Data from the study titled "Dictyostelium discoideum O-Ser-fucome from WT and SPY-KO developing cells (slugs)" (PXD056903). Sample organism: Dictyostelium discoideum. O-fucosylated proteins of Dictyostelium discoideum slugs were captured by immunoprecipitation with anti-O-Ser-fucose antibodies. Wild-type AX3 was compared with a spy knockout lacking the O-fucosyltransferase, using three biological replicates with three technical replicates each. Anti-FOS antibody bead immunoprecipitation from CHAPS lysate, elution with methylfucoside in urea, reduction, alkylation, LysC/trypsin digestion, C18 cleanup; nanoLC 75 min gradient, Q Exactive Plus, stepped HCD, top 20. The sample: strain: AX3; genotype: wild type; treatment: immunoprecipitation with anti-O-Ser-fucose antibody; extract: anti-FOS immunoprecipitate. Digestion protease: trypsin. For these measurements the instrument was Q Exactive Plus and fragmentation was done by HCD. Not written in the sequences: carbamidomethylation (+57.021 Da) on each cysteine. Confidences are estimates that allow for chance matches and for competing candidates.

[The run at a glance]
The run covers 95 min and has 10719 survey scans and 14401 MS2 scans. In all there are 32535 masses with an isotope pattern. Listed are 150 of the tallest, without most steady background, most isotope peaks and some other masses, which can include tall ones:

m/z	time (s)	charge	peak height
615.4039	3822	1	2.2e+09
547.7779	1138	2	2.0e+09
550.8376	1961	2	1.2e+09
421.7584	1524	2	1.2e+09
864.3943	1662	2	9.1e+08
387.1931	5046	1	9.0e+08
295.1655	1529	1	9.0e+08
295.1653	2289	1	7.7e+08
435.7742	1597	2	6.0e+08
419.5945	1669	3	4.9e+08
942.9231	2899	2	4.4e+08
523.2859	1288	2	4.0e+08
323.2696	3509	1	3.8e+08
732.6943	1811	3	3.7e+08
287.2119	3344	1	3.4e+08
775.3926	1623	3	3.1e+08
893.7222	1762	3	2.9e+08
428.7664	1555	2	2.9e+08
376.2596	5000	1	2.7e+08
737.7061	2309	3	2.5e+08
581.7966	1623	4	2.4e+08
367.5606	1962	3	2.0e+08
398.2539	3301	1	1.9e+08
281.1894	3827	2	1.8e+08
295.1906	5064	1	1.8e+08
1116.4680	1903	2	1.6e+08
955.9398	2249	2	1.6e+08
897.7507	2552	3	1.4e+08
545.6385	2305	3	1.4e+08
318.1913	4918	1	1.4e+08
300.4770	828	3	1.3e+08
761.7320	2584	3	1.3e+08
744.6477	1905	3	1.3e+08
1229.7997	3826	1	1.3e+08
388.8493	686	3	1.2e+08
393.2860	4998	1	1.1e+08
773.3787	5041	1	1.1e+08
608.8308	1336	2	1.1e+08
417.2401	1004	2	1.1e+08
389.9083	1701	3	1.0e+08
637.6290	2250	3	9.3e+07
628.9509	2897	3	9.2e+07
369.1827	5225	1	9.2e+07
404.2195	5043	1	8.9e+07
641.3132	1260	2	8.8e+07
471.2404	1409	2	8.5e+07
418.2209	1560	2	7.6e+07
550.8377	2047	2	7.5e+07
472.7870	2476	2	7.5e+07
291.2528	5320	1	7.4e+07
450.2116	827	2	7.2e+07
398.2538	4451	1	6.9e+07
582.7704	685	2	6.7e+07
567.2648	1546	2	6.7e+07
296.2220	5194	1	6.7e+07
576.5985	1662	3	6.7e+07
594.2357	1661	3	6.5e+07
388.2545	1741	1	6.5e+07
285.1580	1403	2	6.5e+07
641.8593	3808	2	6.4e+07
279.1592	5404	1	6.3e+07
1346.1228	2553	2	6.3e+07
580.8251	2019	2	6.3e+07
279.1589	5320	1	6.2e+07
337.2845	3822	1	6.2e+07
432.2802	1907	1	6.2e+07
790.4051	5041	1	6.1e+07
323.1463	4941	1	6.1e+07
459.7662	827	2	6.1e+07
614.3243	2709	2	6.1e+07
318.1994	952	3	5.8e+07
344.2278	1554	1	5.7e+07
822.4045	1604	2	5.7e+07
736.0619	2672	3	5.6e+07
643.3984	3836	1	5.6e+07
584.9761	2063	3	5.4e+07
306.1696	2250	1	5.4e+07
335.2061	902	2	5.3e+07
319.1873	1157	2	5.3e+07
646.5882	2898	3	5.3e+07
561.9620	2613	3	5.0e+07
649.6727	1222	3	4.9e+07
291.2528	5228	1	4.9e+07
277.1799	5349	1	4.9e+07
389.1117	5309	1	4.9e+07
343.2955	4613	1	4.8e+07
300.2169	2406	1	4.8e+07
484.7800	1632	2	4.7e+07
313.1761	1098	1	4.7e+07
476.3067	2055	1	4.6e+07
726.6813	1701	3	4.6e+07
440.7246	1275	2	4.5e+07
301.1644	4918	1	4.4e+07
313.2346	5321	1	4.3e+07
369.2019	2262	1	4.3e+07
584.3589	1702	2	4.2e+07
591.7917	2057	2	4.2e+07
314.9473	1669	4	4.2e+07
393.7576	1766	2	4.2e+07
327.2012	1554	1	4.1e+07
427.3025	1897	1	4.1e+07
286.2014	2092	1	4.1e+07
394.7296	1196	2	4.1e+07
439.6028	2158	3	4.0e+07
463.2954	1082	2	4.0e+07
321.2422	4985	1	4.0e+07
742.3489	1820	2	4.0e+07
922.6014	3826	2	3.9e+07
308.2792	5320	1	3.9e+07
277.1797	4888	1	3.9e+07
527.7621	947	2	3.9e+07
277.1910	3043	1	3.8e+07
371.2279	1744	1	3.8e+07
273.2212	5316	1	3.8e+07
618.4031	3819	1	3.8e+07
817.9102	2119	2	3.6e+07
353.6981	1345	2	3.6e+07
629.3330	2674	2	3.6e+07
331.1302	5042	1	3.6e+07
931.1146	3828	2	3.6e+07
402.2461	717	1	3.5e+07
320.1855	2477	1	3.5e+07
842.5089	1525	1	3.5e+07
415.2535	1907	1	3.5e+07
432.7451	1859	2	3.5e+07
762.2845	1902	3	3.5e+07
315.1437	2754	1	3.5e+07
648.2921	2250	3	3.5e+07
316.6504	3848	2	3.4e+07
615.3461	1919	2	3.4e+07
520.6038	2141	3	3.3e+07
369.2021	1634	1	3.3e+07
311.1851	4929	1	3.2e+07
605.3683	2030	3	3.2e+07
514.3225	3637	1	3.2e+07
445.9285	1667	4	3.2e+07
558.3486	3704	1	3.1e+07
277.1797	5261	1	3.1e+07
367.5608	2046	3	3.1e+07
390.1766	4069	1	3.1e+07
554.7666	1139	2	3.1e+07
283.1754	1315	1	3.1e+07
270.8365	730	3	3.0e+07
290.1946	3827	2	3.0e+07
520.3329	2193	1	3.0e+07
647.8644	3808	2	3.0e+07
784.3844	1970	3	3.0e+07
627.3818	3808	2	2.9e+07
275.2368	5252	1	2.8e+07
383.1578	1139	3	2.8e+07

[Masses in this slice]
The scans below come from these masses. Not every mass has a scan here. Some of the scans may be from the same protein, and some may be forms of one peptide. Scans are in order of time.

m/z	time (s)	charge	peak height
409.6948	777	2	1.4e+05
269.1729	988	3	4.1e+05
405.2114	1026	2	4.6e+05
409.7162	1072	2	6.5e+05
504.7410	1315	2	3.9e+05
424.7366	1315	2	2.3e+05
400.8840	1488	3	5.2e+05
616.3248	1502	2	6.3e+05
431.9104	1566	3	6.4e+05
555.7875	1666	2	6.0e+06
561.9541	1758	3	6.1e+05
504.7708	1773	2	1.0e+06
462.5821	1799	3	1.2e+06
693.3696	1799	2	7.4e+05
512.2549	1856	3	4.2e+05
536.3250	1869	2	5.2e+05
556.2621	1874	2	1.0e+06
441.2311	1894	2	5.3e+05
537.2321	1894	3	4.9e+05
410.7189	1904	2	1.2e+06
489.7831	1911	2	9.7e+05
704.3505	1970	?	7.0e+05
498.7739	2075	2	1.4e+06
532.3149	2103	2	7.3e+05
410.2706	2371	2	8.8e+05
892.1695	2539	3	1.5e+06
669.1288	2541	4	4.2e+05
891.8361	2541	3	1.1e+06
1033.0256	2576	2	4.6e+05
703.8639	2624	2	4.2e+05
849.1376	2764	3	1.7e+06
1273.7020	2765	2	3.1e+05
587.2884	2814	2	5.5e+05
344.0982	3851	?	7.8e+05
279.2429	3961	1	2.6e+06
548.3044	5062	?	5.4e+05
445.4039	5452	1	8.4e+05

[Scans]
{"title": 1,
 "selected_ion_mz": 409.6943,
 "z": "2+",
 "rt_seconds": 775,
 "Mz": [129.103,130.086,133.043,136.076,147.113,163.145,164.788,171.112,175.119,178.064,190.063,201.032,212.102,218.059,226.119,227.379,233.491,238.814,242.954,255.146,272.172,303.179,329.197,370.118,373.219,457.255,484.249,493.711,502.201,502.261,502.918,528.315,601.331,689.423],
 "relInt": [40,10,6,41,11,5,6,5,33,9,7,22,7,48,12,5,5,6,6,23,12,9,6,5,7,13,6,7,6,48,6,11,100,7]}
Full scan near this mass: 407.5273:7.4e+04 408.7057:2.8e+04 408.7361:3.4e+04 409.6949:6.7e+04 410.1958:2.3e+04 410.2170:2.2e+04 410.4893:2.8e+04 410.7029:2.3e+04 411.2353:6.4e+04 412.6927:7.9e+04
Match: GCVETPR, 99%
Peak assignments: 133.043 (imm(C(cam))), 175.119 (y1), 190.063 (a2), 218.059 (b2), 255.146 (y2-NH3), 272.172 (y2), 373.219 (y3), 484.249 (y4-H2O), 502.261 (y4), 601.331 (y5)

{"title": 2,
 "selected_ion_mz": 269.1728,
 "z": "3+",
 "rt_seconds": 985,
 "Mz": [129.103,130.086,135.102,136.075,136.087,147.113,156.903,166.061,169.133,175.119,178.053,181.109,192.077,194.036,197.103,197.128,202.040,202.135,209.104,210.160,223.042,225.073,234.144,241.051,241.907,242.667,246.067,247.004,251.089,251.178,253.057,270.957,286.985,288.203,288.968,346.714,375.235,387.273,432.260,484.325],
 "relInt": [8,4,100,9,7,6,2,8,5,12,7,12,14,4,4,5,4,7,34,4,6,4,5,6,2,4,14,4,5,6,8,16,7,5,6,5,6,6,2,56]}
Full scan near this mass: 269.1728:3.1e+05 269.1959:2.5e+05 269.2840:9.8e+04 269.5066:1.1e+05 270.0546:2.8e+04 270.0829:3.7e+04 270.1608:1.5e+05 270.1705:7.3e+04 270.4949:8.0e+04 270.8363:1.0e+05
Match: LAHPVIR, 90%
Peak assignments: 175.119 (y1), 242.667 (y4++), 288.203 (y2), 346.714 (y6++), 387.273 (y3), 484.325 (y4)

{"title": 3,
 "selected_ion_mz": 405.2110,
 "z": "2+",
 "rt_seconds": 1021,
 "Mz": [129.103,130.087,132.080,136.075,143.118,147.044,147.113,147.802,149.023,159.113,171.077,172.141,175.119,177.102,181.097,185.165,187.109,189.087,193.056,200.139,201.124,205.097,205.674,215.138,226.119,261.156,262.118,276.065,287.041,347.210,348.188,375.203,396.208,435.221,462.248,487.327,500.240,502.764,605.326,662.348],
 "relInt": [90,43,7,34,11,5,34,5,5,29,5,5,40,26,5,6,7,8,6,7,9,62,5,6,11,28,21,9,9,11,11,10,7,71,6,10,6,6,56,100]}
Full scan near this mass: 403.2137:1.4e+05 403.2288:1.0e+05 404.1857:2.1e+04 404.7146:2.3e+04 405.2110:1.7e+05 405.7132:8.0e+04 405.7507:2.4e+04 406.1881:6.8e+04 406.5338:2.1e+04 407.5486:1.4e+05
Match: FGGISSNK, 99%
Peak assignments: 129.103 (y1-H2O), 130.087 (y1-NH3), 147.113 (y1), 177.102 (a2), 201.124 (internal IS), 205.097 (b2), 261.156 (y2), 262.118 (b3), 347.210 (a4), 348.188 (y3), 375.203 (b4), 396.208 (parent-H2O++), 435.221 (y4), 605.326 (y6), 662.348 (y7)

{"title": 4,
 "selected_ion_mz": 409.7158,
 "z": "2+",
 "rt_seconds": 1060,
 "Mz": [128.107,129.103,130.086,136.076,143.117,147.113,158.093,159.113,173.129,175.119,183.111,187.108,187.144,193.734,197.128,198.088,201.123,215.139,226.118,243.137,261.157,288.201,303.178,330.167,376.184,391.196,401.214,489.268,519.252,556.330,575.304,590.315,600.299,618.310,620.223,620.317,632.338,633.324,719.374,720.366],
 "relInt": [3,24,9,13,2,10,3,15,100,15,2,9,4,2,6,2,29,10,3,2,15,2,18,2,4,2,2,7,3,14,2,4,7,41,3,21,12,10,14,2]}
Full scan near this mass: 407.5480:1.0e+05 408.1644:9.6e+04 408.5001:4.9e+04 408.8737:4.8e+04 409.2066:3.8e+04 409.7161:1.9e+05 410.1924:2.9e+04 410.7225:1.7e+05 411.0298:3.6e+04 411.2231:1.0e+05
Match: SIEIDNK, 98%
Peak assignments: 129.103 (y1-H2O), 130.086 (y1-NH3), 147.113 (y1), 173.129 (a2), 183.111 (b2-H2O), 201.123 (b2), 215.139 (internal IE-CO), 243.137 (internal IE), 261.157 (y2), 330.167 (b3), 376.184 (y3), 489.268 (y4), 600.299 (y5-H2O), 618.310 (y5)

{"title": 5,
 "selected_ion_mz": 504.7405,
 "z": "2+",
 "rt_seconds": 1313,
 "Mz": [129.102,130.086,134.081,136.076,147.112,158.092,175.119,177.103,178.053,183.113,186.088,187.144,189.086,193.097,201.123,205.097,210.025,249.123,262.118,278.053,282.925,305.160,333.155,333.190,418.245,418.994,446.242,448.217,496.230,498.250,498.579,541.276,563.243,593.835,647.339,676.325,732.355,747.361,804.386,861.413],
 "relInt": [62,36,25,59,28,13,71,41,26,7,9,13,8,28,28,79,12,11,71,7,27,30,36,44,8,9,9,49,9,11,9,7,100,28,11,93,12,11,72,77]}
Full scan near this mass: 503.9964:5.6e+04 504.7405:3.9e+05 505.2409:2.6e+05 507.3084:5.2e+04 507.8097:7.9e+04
Match: FGGAIDDSAR, 99%
Peak assignments: 158.092 (y1-NH3), 175.119 (y1), 177.103 (a2), 186.088 (internal GGA), 205.097 (b2), 262.118 (b3), 305.160 (a4), 333.155 (b4), 333.190 (y3), 418.245 (a5), 446.242 (b5), 448.217 (y4), 496.230 (parent-NH3++), 563.243 (y5), 676.325 (y6), 747.361 (y7), 804.386 (y8), 861.413 (y9)

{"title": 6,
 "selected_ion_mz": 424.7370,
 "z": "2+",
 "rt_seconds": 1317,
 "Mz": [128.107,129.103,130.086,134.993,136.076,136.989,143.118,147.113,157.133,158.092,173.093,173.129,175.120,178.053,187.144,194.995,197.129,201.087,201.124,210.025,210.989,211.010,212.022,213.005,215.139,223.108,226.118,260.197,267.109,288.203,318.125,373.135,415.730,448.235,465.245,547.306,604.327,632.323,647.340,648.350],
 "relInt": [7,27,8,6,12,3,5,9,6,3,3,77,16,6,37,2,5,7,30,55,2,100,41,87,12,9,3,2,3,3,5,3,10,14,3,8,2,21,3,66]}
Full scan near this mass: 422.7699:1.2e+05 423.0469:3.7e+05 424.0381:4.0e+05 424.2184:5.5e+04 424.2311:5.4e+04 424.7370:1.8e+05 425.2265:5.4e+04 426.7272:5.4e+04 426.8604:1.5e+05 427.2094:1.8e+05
Match: TVTVLCR, 70%; alternatively something else, 30%
Peak assignments: 158.092 (y1-NH3), 173.129 (a2), 175.120 (y1), 201.124 (b2), 318.125 (y2-NH3), 415.730 (parent-H2O++), 448.235 (y3), 547.306 (y4), 648.350 (y5)

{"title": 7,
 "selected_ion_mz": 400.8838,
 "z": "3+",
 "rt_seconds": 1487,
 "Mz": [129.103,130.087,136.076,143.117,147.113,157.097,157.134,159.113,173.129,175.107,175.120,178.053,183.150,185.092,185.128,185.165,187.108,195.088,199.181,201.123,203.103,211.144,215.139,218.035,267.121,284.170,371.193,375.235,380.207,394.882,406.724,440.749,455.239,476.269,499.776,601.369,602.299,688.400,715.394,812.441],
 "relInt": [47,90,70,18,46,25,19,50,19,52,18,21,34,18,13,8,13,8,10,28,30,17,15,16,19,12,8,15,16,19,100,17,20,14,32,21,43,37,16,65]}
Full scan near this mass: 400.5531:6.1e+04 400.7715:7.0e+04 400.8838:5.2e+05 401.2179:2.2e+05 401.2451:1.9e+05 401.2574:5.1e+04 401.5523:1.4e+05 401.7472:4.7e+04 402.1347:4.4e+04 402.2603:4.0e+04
Match: TTSVPLFNGHK, 99%
Peak assignments: 129.103 (y1-H2O), 130.087 (y1-NH3), 147.113 (y1), 159.113 (internal SV-CO), 175.107 (a2), 183.150 (internal PL-CO), 185.092 (b2-H2O), 187.108 (internal SV), 195.088 (internal GH), 203.103 (b2), 211.144 (internal PL), 284.170 (y2), 371.193 (b4-H2O), 394.882 (parent-H2O+++), 406.724 (y7++), 455.239 (y4), 499.776 (y9++), 602.299 (y5), 715.394 (y6), 812.441 (y7)

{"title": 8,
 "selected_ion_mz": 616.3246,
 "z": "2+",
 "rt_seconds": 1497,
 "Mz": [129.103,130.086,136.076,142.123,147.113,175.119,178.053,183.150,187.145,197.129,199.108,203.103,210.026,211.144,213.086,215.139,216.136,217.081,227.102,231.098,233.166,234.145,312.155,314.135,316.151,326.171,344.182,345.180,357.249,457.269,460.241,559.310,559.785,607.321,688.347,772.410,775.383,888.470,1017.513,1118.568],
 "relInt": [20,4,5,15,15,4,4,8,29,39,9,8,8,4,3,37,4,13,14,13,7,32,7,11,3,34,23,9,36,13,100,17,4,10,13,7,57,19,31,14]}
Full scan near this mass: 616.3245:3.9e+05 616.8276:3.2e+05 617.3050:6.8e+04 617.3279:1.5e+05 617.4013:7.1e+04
Match: ITEISEVPESK, 99%
Peak assignments: 129.103 (y1-H2O), 130.086 (y1-NH3), 147.113 (y1), 187.145 (a2), 197.129 (b2-H2O), 199.108 (internal PE-CO), 203.103 (internal TE-CO), 213.086 (internal TE-H2O), 215.139 (b2), 216.136 (y2-H2O), 217.081 (internal SE), 227.102 (internal PE), 231.098 (internal TE), 234.145 (y2), 314.135 (internal PES), 316.151 (internal SEV), 326.171 (b3-H2O), 344.182 (b3), 345.180 (y3-H2O), 457.269 (b4), 460.241 (y4), 559.310 (y5), 559.785 (y10++), 607.321 (parent-H2O++), 688.347 (y6), 772.410 (b7), 775.383 (y7), 888.470 (y8), 1017.513 (y9), 1118.568 (y10)

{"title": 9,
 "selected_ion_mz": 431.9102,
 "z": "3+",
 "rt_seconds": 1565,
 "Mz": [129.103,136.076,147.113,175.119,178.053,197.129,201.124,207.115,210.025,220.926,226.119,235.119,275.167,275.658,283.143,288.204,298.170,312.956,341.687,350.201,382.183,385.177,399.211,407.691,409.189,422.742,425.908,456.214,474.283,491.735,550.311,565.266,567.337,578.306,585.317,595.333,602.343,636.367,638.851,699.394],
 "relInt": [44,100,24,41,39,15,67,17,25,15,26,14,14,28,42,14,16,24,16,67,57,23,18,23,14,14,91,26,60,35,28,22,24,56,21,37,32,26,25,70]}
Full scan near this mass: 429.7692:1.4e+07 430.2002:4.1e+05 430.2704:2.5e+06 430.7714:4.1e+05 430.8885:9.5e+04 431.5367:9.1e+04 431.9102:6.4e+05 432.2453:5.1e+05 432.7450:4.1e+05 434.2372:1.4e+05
Match: QNRPVPQWIR, 99%
Peak assignments: 175.119 (y1), 197.129 (internal PV), 226.119 (internal PQ), 288.204 (y2), 298.170 (b5++), 341.687 (y5-NH3++), 350.201 (y5++), 382.183 (b3-NH3), 399.211 (b3), 425.908 (parent-H2O+++), 474.283 (y3), 567.337 (a5), 578.306 (b5-NH3), 585.317 (y4-NH3), 595.333 (b5), 602.343 (y4), 699.394 (y5)

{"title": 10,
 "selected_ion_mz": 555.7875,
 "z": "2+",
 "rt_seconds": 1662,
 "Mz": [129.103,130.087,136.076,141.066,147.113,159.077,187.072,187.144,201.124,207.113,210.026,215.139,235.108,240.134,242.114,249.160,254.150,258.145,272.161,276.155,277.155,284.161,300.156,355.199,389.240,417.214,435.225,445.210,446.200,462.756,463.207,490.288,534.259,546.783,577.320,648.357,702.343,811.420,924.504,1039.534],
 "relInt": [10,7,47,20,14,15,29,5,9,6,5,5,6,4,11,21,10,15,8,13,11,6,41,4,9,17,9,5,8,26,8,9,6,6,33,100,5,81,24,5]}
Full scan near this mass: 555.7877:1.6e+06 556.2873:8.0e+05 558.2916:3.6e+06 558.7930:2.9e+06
Match: ADLYASTLEK, 99%
Peak assignments: 129.103 (y1-H2O), 130.087 (y1-NH3), 136.076 (imm(Y)), 147.113 (y1), 159.077 (a2), 187.072 (b2), 187.144 (internal TL-CO), 207.113 (internal YA-CO), 215.139 (internal TL), 235.108 (internal YA), 249.160 (internal LY-CO), 258.145 (y2-H2O), 272.161 (a3), 276.155 (y2), 277.155 (internal LY), 300.156 (b3), 389.240 (y3), 435.225 (internal LYAS), 445.210 (b4-H2O), 462.756 (y8++), 490.288 (y4), 534.259 (b5), 546.783 (parent-H2O++), 577.320 (y5), 648.357 (y6), 811.420 (y7), 924.504 (y8), 1039.534 (y9)

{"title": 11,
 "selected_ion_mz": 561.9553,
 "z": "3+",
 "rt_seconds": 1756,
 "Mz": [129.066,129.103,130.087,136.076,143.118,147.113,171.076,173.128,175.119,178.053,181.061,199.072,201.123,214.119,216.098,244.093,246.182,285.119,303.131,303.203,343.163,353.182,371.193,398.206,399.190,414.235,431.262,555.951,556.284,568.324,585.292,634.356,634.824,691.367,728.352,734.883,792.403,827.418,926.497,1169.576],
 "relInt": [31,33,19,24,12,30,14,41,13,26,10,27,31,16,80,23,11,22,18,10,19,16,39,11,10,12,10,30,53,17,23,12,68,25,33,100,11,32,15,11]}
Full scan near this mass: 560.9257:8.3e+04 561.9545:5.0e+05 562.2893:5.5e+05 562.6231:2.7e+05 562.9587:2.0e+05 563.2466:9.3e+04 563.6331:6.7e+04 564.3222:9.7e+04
Match: TNSIVNEVVCHQGVK, 99%
Peak assignments: 129.103 (y1-H2O), 130.087 (y1-NH3), 147.113 (y1), 173.128 (internal SI-CO), 199.072 (b2-NH3), 201.123 (internal SI), 214.119 (internal VN), 216.098 (b2), 244.093 (internal NE), 246.182 (y2), 285.119 (b3-H2O), 303.131 (b3), 303.203 (y3), 343.163 (internal VNE), 398.206 (b4-H2O), 399.190 (b4-NH3), 414.235 (y4-NH3), 431.262 (y4), 555.951 (parent-H2O+++), 556.284 (parent-NH3+++), 568.324 (y5), 585.292 (y10++), 634.824 (y11++), 691.367 (y12++), 728.352 (y6), 734.883 (y13++), 827.418 (y7), 926.497 (y8), 1169.576 (y10)

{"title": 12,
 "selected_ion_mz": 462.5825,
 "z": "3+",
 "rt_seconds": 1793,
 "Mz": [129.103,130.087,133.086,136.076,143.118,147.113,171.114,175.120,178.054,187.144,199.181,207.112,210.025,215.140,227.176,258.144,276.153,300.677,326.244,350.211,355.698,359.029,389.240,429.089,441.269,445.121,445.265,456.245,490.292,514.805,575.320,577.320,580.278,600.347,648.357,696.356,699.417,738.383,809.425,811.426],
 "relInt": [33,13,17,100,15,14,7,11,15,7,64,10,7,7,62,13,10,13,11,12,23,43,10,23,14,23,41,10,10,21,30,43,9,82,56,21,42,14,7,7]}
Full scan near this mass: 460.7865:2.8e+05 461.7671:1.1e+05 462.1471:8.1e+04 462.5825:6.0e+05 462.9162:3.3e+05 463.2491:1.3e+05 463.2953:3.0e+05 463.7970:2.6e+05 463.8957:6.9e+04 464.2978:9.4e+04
Relative to scan 10, the neutral mass is about 275.17 Da heavier. Shared peaks include that scan's y1, y2, y3, y4, y5, y6 and y7. Moved by the same mass: scan 10's b3 to 575.320 (b5 here), b5 to 809.425 (b7 here).
Match: FKADLYASTLEK, 99%
Peak assignments: 129.103 (y1-H2O), 130.087 (y1-NH3), 136.076 (imm(Y)), 147.113 (y1), 258.144 (y2-H2O), 276.153 (y2), 389.240 (y3), 490.292 (y4), 575.320 (b5), 577.320 (y5), 648.357 (y6), 738.383 (b6), 809.425 (b7), 811.426 (y7)

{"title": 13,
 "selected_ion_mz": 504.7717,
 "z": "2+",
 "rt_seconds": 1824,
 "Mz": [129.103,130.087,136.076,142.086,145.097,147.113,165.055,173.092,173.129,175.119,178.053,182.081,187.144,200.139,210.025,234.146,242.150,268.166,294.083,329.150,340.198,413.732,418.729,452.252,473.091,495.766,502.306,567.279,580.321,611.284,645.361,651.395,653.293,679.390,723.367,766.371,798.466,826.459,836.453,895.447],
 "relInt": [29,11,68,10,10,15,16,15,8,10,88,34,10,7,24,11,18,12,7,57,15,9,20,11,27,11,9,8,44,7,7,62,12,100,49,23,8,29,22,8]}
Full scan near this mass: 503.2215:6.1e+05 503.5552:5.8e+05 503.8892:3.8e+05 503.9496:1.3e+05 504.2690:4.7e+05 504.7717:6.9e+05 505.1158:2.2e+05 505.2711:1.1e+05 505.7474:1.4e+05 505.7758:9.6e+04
Match: ATIGVDFGTK, 99%
Peak assignments: 129.103 (y1-H2O), 130.087 (y1-NH3), 145.097 (a2), 147.113 (y1), 173.092 (b2), 268.166 (b3-H2O), 418.729 (y8++), 452.252 (y4), 495.766 (parent-H2O++), 567.279 (y5), 723.367 (y7), 836.453 (y8)

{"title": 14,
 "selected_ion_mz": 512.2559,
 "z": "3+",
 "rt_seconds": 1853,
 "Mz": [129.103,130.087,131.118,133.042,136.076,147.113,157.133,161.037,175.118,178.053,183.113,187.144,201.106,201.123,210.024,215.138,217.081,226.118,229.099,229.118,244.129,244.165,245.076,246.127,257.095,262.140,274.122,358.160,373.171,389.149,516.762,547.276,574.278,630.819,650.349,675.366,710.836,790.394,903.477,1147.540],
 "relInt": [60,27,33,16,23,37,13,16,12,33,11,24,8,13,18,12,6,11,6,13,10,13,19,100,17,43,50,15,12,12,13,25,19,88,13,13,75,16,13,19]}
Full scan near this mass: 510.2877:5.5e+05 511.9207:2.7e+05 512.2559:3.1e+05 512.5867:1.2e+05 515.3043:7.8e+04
Match: ICIDELDKGVEDK picked at isotope +1, 99%
Peak assignments: 129.103 (y1-H2O), 130.087 (y1-NH3), 133.042 (imm(C(cam))), 147.113 (y1), 201.123 (internal ID-CO), 217.081 (internal DE-CO), 229.118 (internal ID), 244.129 (y2-H2O), 245.076 (internal DE), 246.127 (a2), 262.140 (y2), 274.122 (b2), 358.160 (internal IDE), 373.171 (y3-H2O), 389.149 (internal CID), 516.762 (y9++), 547.276 (y5), 574.278 (y10++), 630.819 (y11++), 675.366 (y6), 710.836 (y12++), 790.394 (y7), 903.477 (y8), 1147.540 (y10)

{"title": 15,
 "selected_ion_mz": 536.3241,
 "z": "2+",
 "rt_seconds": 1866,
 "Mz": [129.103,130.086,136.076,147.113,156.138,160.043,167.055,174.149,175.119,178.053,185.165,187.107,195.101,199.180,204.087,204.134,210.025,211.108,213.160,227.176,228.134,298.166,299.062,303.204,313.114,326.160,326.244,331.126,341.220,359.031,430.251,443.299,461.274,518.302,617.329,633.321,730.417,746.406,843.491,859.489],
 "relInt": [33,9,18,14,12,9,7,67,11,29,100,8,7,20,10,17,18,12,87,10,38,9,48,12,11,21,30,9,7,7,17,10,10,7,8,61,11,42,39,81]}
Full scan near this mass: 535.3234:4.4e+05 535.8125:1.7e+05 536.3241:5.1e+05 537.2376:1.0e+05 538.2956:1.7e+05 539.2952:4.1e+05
Match: IVIIGDSAVGK, 99%
Peak assignments: 129.103 (y1-H2O), 130.086 (y1-NH3), 147.113 (y1), 185.165 (a2), 187.107 (y2-NH3), 199.180 (internal II-CO), 204.134 (y2), 213.160 (b2), 227.176 (internal II), 228.134 (internal AVG), 303.204 (y3), 326.244 (b3), 331.126 (internal GDSA), 430.251 (y9++), 461.274 (y5), 633.321 (y7), 746.406 (y8), 859.489 (y9)

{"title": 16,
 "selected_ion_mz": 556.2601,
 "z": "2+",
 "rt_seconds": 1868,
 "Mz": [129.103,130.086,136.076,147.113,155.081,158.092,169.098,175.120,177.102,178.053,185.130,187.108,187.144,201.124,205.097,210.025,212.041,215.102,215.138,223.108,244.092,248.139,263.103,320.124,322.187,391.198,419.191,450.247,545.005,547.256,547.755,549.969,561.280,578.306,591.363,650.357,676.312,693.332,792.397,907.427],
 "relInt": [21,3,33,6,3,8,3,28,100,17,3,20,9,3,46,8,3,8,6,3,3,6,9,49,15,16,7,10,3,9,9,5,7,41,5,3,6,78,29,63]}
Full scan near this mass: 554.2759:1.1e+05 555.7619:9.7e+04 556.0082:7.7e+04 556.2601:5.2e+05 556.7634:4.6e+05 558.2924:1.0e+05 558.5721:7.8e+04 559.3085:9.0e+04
Match: GFDVDQQFR, 99%
Peak assignments: 158.092 (y1-NH3), 175.120 (y1), 177.102 (a2), 187.108 (internal DV-CO), 205.097 (b2), 215.102 (internal DV), 244.092 (internal DQ), 263.103 (internal FD), 320.124 (b3), 322.187 (y2), 391.198 (a4), 419.191 (b4), 450.247 (y3), 547.256 (parent-H2O++), 547.755 (parent-NH3++), 561.280 (y4-NH3), 578.306 (y4), 676.312 (y5-NH3), 693.332 (y5), 792.397 (y6), 907.427 (y7)

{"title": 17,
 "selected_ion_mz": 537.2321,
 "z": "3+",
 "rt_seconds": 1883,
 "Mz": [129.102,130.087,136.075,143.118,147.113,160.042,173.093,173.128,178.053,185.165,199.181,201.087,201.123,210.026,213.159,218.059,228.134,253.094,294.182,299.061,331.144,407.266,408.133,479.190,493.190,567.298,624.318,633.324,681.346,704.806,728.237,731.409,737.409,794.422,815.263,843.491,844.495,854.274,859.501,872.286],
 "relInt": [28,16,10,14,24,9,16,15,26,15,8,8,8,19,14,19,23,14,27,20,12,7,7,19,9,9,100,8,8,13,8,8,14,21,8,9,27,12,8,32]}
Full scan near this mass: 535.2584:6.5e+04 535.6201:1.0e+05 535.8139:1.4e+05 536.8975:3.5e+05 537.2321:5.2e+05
Match: AEDHCDSGLGCIFK picked at isotope +1, 99%
Peak assignments: 129.102 (y1-H2O), 130.087 (y1-NH3), 147.113 (y1), 173.093 (a2), 201.087 (b2), 218.059 (internal GC), 228.134 (internal GLG), 253.094 (internal DH), 294.182 (y2), 331.144 (internal LGC), 407.266 (y3), 408.133 (b7++), 493.190 (b9++), 567.298 (y4), 624.318 (y5), 704.806 (y12++), 728.237 (b6), 737.409 (y6), 794.422 (y7), 815.263 (b7), 854.274 (b8-H2O), 872.286 (b8)

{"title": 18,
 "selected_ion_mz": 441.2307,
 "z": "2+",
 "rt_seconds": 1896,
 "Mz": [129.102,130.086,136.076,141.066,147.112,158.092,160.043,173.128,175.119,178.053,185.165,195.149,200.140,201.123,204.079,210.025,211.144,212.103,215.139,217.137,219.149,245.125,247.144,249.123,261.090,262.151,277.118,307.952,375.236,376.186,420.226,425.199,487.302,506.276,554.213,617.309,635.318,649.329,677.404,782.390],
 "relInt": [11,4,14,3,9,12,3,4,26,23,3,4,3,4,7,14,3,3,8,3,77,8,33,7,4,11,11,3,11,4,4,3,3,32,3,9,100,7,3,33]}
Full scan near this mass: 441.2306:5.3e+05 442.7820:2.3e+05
Match: VFEMLSR, 99%
Peak assignments: 158.092 (y1-NH3), 173.128 (internal LS-CO), 175.119 (y1), 201.123 (internal LS), 219.149 (a2), 245.125 (y2-NH3), 247.144 (b2), 249.123 (internal FE-CO), 261.090 (internal EM), 262.151 (y2), 277.118 (internal FE), 375.236 (y3), 376.186 (b3), 506.276 (y4), 617.309 (y5-H2O), 635.318 (y5), 782.390 (y6)

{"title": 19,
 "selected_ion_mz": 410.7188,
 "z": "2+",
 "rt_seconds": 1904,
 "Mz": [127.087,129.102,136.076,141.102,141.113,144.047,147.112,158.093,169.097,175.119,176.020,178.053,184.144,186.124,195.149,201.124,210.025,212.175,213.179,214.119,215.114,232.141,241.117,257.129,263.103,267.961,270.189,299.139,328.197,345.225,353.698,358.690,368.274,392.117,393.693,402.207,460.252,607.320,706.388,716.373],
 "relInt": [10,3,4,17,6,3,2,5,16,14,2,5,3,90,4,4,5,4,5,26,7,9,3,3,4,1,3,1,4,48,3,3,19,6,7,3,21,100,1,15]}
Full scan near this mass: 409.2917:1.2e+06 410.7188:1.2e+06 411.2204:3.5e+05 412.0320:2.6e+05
Match: NVFDIGR, 99%
Peak assignments: 158.093 (y1-NH3), 175.119 (y1), 186.124 (a2), 214.119 (b2), 215.114 (y2-NH3), 232.141 (y2), 263.103 (internal FD), 328.197 (y3-NH3), 345.225 (y3), 353.698 (y6++), 402.207 (parent-NH3++), 460.252 (y4), 607.320 (y5), 706.388 (y6)

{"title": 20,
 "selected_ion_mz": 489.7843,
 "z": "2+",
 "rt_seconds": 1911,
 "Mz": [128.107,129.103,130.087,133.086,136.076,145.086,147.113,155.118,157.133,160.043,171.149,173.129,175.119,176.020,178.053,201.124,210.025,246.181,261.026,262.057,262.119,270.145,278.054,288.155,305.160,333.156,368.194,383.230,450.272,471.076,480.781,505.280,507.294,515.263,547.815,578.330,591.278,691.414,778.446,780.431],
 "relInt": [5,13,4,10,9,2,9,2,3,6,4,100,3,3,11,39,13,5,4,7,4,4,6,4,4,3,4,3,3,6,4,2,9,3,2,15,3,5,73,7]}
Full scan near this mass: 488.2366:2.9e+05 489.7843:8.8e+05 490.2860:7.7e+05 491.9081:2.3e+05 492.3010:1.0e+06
Match: TVSLAGGFVK, 99%
Peak assignments: 129.103 (y1-H2O), 130.087 (y1-NH3), 147.113 (y1), 173.129 (a2), 201.124 (b2), 246.181 (y2), 262.119 (internal GGF), 270.145 (b3-H2O), 288.155 (b3), 333.156 (internal AGGF), 383.230 (b4-H2O), 450.272 (y4), 480.781 (parent-H2O++), 507.294 (y5), 578.330 (y6), 691.414 (y7), 778.446 (y8)

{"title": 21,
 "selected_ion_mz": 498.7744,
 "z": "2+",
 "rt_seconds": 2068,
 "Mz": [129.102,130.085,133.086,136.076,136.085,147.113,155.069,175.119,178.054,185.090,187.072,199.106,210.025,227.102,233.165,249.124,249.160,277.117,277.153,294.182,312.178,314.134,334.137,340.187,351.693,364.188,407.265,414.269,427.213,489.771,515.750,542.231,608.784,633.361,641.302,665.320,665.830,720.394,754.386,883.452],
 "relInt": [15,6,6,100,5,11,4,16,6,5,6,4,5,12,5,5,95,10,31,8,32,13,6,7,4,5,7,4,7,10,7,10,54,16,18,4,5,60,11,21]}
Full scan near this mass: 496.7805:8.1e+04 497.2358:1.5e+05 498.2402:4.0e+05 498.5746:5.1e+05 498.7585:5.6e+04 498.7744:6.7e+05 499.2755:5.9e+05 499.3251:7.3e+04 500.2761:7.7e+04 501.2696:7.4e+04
Match: IYSPELFK, 99%
Peak assignments: 129.102 (y1-H2O), 130.085 (y1-NH3), 136.076 (imm(Y)), 147.113 (y1), 185.090 (internal SP), 199.106 (internal PE-CO), 227.102 (internal PE), 249.160 (a2), 277.153 (b2), 294.182 (y2), 314.134 (internal SPE), 340.187 (internal PEL), 351.693 (y6-H2O++), 364.188 (b3), 407.265 (y3), 489.771 (parent-H2O++), 633.361 (y5), 720.394 (y6), 883.452 (y7)

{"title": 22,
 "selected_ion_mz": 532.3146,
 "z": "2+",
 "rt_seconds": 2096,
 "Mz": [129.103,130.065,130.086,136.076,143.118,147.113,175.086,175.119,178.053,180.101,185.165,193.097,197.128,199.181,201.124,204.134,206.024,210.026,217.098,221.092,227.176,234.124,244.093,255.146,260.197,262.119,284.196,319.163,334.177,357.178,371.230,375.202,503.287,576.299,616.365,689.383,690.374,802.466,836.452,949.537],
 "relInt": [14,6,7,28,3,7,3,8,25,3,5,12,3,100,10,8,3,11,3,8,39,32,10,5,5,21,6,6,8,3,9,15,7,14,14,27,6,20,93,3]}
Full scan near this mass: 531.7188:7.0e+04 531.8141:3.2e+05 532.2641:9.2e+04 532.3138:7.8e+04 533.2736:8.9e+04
Match: LIGYIDQIK picked at isotope +1, 99%
Peak assignments: 129.103 (y1-H2O), 130.086 (y1-NH3), 136.076 (imm(Y)), 147.113 (y1), 193.097 (internal GY-CO), 199.181 (a2), 221.092 (internal GY), 227.176 (b2), 244.093 (internal DQ), 260.197 (y2), 284.196 (b3), 334.177 (internal IGY), 357.178 (internal IDQ), 371.230 (y3-NH3), 503.287 (y4), 616.365 (y5), 836.452 (y7), 949.537 (y8)

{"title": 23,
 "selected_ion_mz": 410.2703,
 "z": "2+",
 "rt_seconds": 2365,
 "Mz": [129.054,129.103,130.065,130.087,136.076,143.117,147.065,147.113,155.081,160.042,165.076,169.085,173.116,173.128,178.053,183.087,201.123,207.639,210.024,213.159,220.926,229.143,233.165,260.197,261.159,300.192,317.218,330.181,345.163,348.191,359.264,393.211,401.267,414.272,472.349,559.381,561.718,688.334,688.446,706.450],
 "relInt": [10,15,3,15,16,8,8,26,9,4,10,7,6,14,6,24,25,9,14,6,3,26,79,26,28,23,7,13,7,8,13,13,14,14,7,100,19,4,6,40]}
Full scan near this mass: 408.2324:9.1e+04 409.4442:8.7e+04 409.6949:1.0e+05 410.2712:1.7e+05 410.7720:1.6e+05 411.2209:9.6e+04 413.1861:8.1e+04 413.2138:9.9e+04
Match: LFSIVLK, 95%
Peak assignments: 129.103 (y1-H2O), 130.087 (y1-NH3), 147.113 (y1), 173.128 (internal SI-CO), 201.123 (internal SI), 213.159 (internal IV), 233.165 (a2), 260.197 (y2), 261.159 (b2), 300.192 (internal SIV), 330.181 (b3-H2O), 348.191 (b3), 359.264 (y3), 401.267 (parent-H2O++), 472.349 (y4), 559.381 (y5), 706.450 (y6)

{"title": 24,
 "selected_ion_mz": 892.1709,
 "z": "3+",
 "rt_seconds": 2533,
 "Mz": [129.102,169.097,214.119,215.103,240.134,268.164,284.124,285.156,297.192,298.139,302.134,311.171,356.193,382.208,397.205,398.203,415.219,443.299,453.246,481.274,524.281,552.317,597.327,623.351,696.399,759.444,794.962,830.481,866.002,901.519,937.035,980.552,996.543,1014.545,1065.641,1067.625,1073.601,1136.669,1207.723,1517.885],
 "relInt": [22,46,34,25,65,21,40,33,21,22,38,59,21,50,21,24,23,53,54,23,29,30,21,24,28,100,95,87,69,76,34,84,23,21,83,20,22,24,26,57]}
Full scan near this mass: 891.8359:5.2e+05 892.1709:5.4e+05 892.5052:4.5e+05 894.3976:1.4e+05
Match: VDSILSVSAAAAAPAAAAAPVAAAAAAPAKK picked at isotope +1, 99%
Peak assignments: 129.102 (y1-H2O), 169.097 (internal AP), 214.119 (internal AAA), 215.103 (b2), 240.134 (internal AAP), 268.164 (internal APV), 284.124 (b3-H2O), 285.156 (internal AAAA), 297.192 (internal PAK), 302.134 (b3), 311.171 (internal AAAP), 382.208 (internal PAAAA), 397.205 (b4-H2O), 415.219 (b4), 443.299 (y4), 453.246 (internal PAAAAA), 481.274 (internal PVAAAA), 597.327 (b6-H2O), 696.399 (b7-H2O), 759.444 (y18++), 794.962 (y19++), 830.481 (y20++), 866.002 (y21++), 901.519 (y22++), 937.035 (y23++), 980.552 (y24++), 996.543 (b11-H2O), 1014.545 (b11), 1065.641 (y12), 1073.601 (y26++), 1136.669 (y13), 1207.723 (y14), 1517.885 (y18)

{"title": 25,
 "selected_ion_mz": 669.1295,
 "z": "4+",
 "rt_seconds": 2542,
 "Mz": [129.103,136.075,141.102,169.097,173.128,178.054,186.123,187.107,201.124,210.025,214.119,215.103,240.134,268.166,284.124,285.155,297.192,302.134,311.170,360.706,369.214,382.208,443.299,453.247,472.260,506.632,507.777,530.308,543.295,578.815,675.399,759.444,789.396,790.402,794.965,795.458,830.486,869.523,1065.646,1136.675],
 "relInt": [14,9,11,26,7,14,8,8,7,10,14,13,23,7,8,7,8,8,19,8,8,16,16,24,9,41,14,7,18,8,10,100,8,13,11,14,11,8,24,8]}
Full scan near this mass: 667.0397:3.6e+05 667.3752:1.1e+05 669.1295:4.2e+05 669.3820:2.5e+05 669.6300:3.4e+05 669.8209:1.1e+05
Match: VDSILSVSAAAAAPAAAAAPVAAAAAAPAKK, 90%
Peak assignments: 129.103 (y1-H2O), 141.102 (internal AP-CO), 169.097 (internal AP), 173.128 (internal SI-CO), 187.107 (a2), 201.124 (internal SI), 214.119 (internal AAA), 215.103 (b2), 240.134 (internal AAP), 268.166 (internal APV), 284.124 (b3-H2O), 285.155 (internal AAAA), 297.192 (internal PAK), 302.134 (b3), 311.170 (internal AAAP), 382.208 (internal PAAAA), 443.299 (y4), 453.247 (internal PAAAAA), 506.632 (y18+++), 530.308 (y19+++), 675.399 (y16++), 759.444 (y18++), 794.965 (y19++), 830.486 (y20++), 869.523 (y10), 1065.646 (y12), 1136.675 (y13)

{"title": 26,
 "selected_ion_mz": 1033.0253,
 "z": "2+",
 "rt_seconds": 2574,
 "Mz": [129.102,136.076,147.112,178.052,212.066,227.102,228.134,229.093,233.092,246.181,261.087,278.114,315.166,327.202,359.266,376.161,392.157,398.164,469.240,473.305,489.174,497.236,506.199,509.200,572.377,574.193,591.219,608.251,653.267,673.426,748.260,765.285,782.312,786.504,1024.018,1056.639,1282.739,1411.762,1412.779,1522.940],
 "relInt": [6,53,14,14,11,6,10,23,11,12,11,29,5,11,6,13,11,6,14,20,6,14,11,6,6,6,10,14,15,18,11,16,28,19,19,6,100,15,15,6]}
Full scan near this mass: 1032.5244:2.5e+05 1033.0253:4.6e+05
Match: YNNNFEPENGVLTVNLVK picked at isotope +1, 99%
Peak assignments: 129.102 (y1-H2O), 136.076 (imm(Y)), 147.112 (y1), 227.102 (internal EP), 228.134 (internal NL), 229.093 (internal NN), 246.181 (y2), 261.087 (b2-NH3), 278.114 (b2), 315.166 (internal TVN), 327.202 (internal VNL), 359.266 (y3), 376.161 (internal NNF), 392.157 (b3), 398.164 (internal PENG), 473.305 (y4), 489.174 (b4-NH3), 497.236 (internal PENGV), 506.199 (b4), 572.377 (y5), 653.267 (b5), 673.426 (y6), 765.285 (b6-NH3), 782.312 (b6), 786.504 (y7), 1024.018 (parent-NH3++), 1056.639 (y10), 1282.739 (y12), 1411.762 (y13)

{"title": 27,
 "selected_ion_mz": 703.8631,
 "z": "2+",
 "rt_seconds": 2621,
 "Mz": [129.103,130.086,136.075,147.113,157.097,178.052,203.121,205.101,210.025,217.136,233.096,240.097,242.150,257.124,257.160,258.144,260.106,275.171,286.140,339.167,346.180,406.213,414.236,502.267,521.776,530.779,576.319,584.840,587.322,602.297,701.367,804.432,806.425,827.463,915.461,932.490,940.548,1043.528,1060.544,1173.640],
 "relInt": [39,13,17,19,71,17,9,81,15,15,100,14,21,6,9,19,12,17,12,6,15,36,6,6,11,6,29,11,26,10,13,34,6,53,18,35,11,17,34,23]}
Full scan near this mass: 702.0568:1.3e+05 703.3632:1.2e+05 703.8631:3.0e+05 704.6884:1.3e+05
Match: TMIQQVEGLMQK picked at isotope +1, 99%
Peak assignments: 129.103 (y1-H2O), 130.086 (y1-NH3), 147.113 (y1), 205.101 (a2), 233.096 (b2), 242.150 (internal IQ), 257.124 (internal QQ), 257.160 (y2-H2O), 258.144 (y2-NH3), 260.106 (internal MQ), 275.171 (y2), 286.140 (internal VEG), 346.180 (b3), 406.213 (y3), 502.267 (y4-NH3), 521.776 (y9-H2O++), 530.779 (y9++), 576.319 (y5), 587.322 (y10++), 602.297 (b5), 701.367 (b6), 804.432 (y7), 915.461 (y8-NH3), 932.490 (y8), 1043.528 (y9-NH3), 1060.544 (y9), 1173.640 (y10)

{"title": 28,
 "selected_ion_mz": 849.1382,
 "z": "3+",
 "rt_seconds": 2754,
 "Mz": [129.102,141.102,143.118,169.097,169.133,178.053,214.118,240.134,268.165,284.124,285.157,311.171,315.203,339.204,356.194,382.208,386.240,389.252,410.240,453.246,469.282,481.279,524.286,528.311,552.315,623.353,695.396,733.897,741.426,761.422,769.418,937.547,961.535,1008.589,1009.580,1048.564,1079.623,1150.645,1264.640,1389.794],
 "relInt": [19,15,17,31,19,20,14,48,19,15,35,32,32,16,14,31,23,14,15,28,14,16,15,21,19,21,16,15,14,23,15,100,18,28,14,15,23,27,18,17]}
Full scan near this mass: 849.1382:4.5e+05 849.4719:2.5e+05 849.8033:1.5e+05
Compared with scan 25, the neutral mass is about 128.10 Da lighter. Shifted by that mass, divided by the ion's charge: scan 25's y4 to 315.203 (y3 here), y10 to 741.426 (y9 here), y12 to 937.547 (y11 here), y13 to 1008.589 (y12 here), y18++ to 695.396 (y17++ here).
Match: VDSILSVSAAAAAPAAAAAPVAAAAAAPAK, 90%
Peak assignments: 129.102 (y1-H2O), 214.118 (internal AAA), 240.134 (internal AAP), 268.165 (internal APV), 284.124 (b3-H2O), 285.157 (internal AAAA), 311.171 (internal AAAP), 315.203 (y3), 339.204 (internal AAPV), 382.208 (internal PAAAA), 386.240 (y4), 410.240 (internal PVAAA), 453.246 (internal PAAAAA), 469.282 (y11++), 481.279 (internal PVAAAA), 528.311 (b5), 695.396 (y17++), 741.426 (y9), 937.547 (y11), 1008.589 (y12), 1079.623 (y13), 1150.645 (y14), 1389.794 (y17)

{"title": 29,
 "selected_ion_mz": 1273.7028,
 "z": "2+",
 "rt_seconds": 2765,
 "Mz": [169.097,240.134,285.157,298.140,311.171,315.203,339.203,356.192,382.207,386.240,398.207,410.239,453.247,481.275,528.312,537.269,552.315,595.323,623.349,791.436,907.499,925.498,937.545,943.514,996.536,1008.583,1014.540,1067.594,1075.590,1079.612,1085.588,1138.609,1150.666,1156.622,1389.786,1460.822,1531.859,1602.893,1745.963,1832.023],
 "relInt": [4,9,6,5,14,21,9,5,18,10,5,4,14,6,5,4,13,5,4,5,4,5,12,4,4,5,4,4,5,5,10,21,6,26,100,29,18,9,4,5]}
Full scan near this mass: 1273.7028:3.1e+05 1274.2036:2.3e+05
Match: VDSILSVSAAAAAPAAAAAPVAAAAAAPAK picked at isotope +1, 90%
Peak assignments: 169.097 (internal AP), 240.134 (internal AAP), 285.157 (internal AAAA), 311.171 (internal AAAP), 315.203 (y3), 339.203 (internal AAPV), 382.207 (internal PAAAA), 386.240 (y4), 410.239 (internal PVAAA), 453.247 (internal PAAAAA), 481.275 (internal PVAAAA), 907.499 (y23-H2O++), 925.498 (b10-H2O), 937.545 (y11), 943.514 (b10), 996.536 (b11-H2O), 1008.583 (y12), 1014.540 (b11), 1079.612 (y13), 1085.588 (b12), 1138.609 (b13-H2O), 1150.666 (y14), 1156.622 (b13), 1389.786 (y17), 1460.822 (y18), 1531.859 (y19), 1602.893 (y20), 1832.023 (y23)

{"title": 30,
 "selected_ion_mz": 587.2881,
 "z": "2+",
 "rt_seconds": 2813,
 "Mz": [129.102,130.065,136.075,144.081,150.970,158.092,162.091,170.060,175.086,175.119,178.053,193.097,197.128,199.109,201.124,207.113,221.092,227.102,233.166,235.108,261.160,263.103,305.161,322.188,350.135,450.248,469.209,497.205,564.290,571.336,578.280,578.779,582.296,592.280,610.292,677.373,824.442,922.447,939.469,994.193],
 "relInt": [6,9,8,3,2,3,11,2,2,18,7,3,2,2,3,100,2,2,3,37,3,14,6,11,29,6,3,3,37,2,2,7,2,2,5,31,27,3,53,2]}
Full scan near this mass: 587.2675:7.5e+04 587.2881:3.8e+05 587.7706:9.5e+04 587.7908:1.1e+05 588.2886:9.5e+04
Match: SFDFLNQFR, 99%
Peak assignments: 158.092 (y1-NH3), 175.119 (y1), 207.113 (a2), 233.166 (internal FL-CO), 235.108 (b2), 261.160 (internal FL), 263.103 (internal FD), 305.161 (y2-NH3), 322.188 (y2), 350.135 (b3), 450.248 (y3), 469.209 (a4), 497.205 (b4), 564.290 (y4), 578.280 (parent-H2O++), 578.779 (parent-NH3++), 582.296 (a5), 592.280 (b5-H2O), 610.292 (b5), 677.373 (y5), 824.442 (y6), 922.447 (y7-NH3), 939.469 (y7)

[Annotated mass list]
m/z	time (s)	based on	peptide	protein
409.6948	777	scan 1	GCVETPR	psiK
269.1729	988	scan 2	LAHPVIR	ints6
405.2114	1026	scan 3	FGGISSNK	ints6
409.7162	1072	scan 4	SIEIDNK	rab11C
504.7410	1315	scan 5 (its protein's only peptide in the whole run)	FGGAIDDSAR	acly (rests on one peptide)
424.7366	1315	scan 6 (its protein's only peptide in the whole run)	TVTVLCR (uncertain)	cct4, if the peptide is right (rests on one peptide)
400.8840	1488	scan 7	TTSVPLFNGHK	corA
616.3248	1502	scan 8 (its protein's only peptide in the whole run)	ITEISEVPESK	hspC (rests on one peptide)
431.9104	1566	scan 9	QNRPVPQWIR	rpl39
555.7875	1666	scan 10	ADLYASTLEK	rplp1B
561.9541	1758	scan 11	TNSIVNEVVCHQGVK	corA
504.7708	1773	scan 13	ATIGVDFGTK	rab11C
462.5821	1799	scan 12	FKADLYASTLEK	rplp1B
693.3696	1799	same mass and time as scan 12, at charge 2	FKADLYASTLEK	rplp1B
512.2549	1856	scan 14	ICIDELDKGVEDK picked at isotope +1	psiK
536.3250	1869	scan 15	IVIIGDSAVGK	rab11C
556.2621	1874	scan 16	GFDVDQQFR	psiK
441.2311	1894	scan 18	VFEMLSR	ifdA
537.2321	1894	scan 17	AEDHCDSGLGCIFK picked at isotope +1	psiK
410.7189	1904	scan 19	NVFDIGR	ints6
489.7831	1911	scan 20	TVSLAGGFVK	corA
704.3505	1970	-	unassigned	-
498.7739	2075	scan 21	IYSPELFK	psiK
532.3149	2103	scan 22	LIGYIDQIK picked at isotope +1	ints6
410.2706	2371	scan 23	LFSIVLK	ints6 (or a close relative)
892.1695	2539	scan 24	VDSILSVSAAAAAPAAAAAPVAAAAAAPAKK picked at isotope +1	rplp1B
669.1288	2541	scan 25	VDSILSVSAAAAAPAAAAAPVAAAAAAPAKK	rplp1B
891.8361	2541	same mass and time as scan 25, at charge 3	VDSILSVSAAAAAPAAAAAPVAAAAAAPAKK	rplp1B
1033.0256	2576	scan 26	YNNNFEPENGVLTVNLVK picked at isotope +1	psiK
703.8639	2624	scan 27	TMIQQVEGLMQK picked at isotope +1	ints6
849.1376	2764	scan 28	VDSILSVSAAAAAPAAAAAPVAAAAAAPAK	rplp1B
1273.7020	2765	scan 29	VDSILSVSAAAAAPAAAAAPVAAAAAAPAK picked at isotope +1	rplp1B
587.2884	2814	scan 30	SFDFLNQFR	ints6
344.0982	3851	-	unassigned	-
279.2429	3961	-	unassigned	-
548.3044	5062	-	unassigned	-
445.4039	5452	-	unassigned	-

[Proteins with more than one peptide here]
- Scans 1, 14, 16, 17, 21 and 26: 6 peptides of Protein psiK (psiK, Q54DV5). These scans cover residues 40-57, 84-91, 140-148, 347-360, 384-396 and 568-574 of its 728 residues.
- Scans 2, 3, 19, 22, 23, 27 and 30: 7 peptides of Integrator complex subunit 6 homolog (ints6, Q54Z23). These scans cover residues 95-103, 168-182, 211-222, 287-293, 578-584 and 1099-1107 of its 1107 residues. 1 of the peptides could also come from a close relative.
- Scans 4, 13 and 15: 3 peptides of Ras-related protein Rab-11C (rab11C, Q550H6). These scans cover residues 13-23 and 41-57 of its 224 residues.
- Scans 7, 11 and 20: 3 peptides of Coronin-A (corA, P27133). These scans cover residues 69-79, 203-217 and 383-392 of its 445 residues.
- Scans 10, 12, 24, 25, 28 and 29: 4 peptides of 60S acidic ribosomal protein P1 beta (rplp1B, Q54JK3). These scans cover residues 37-48 and 51-81 of its 100 residues.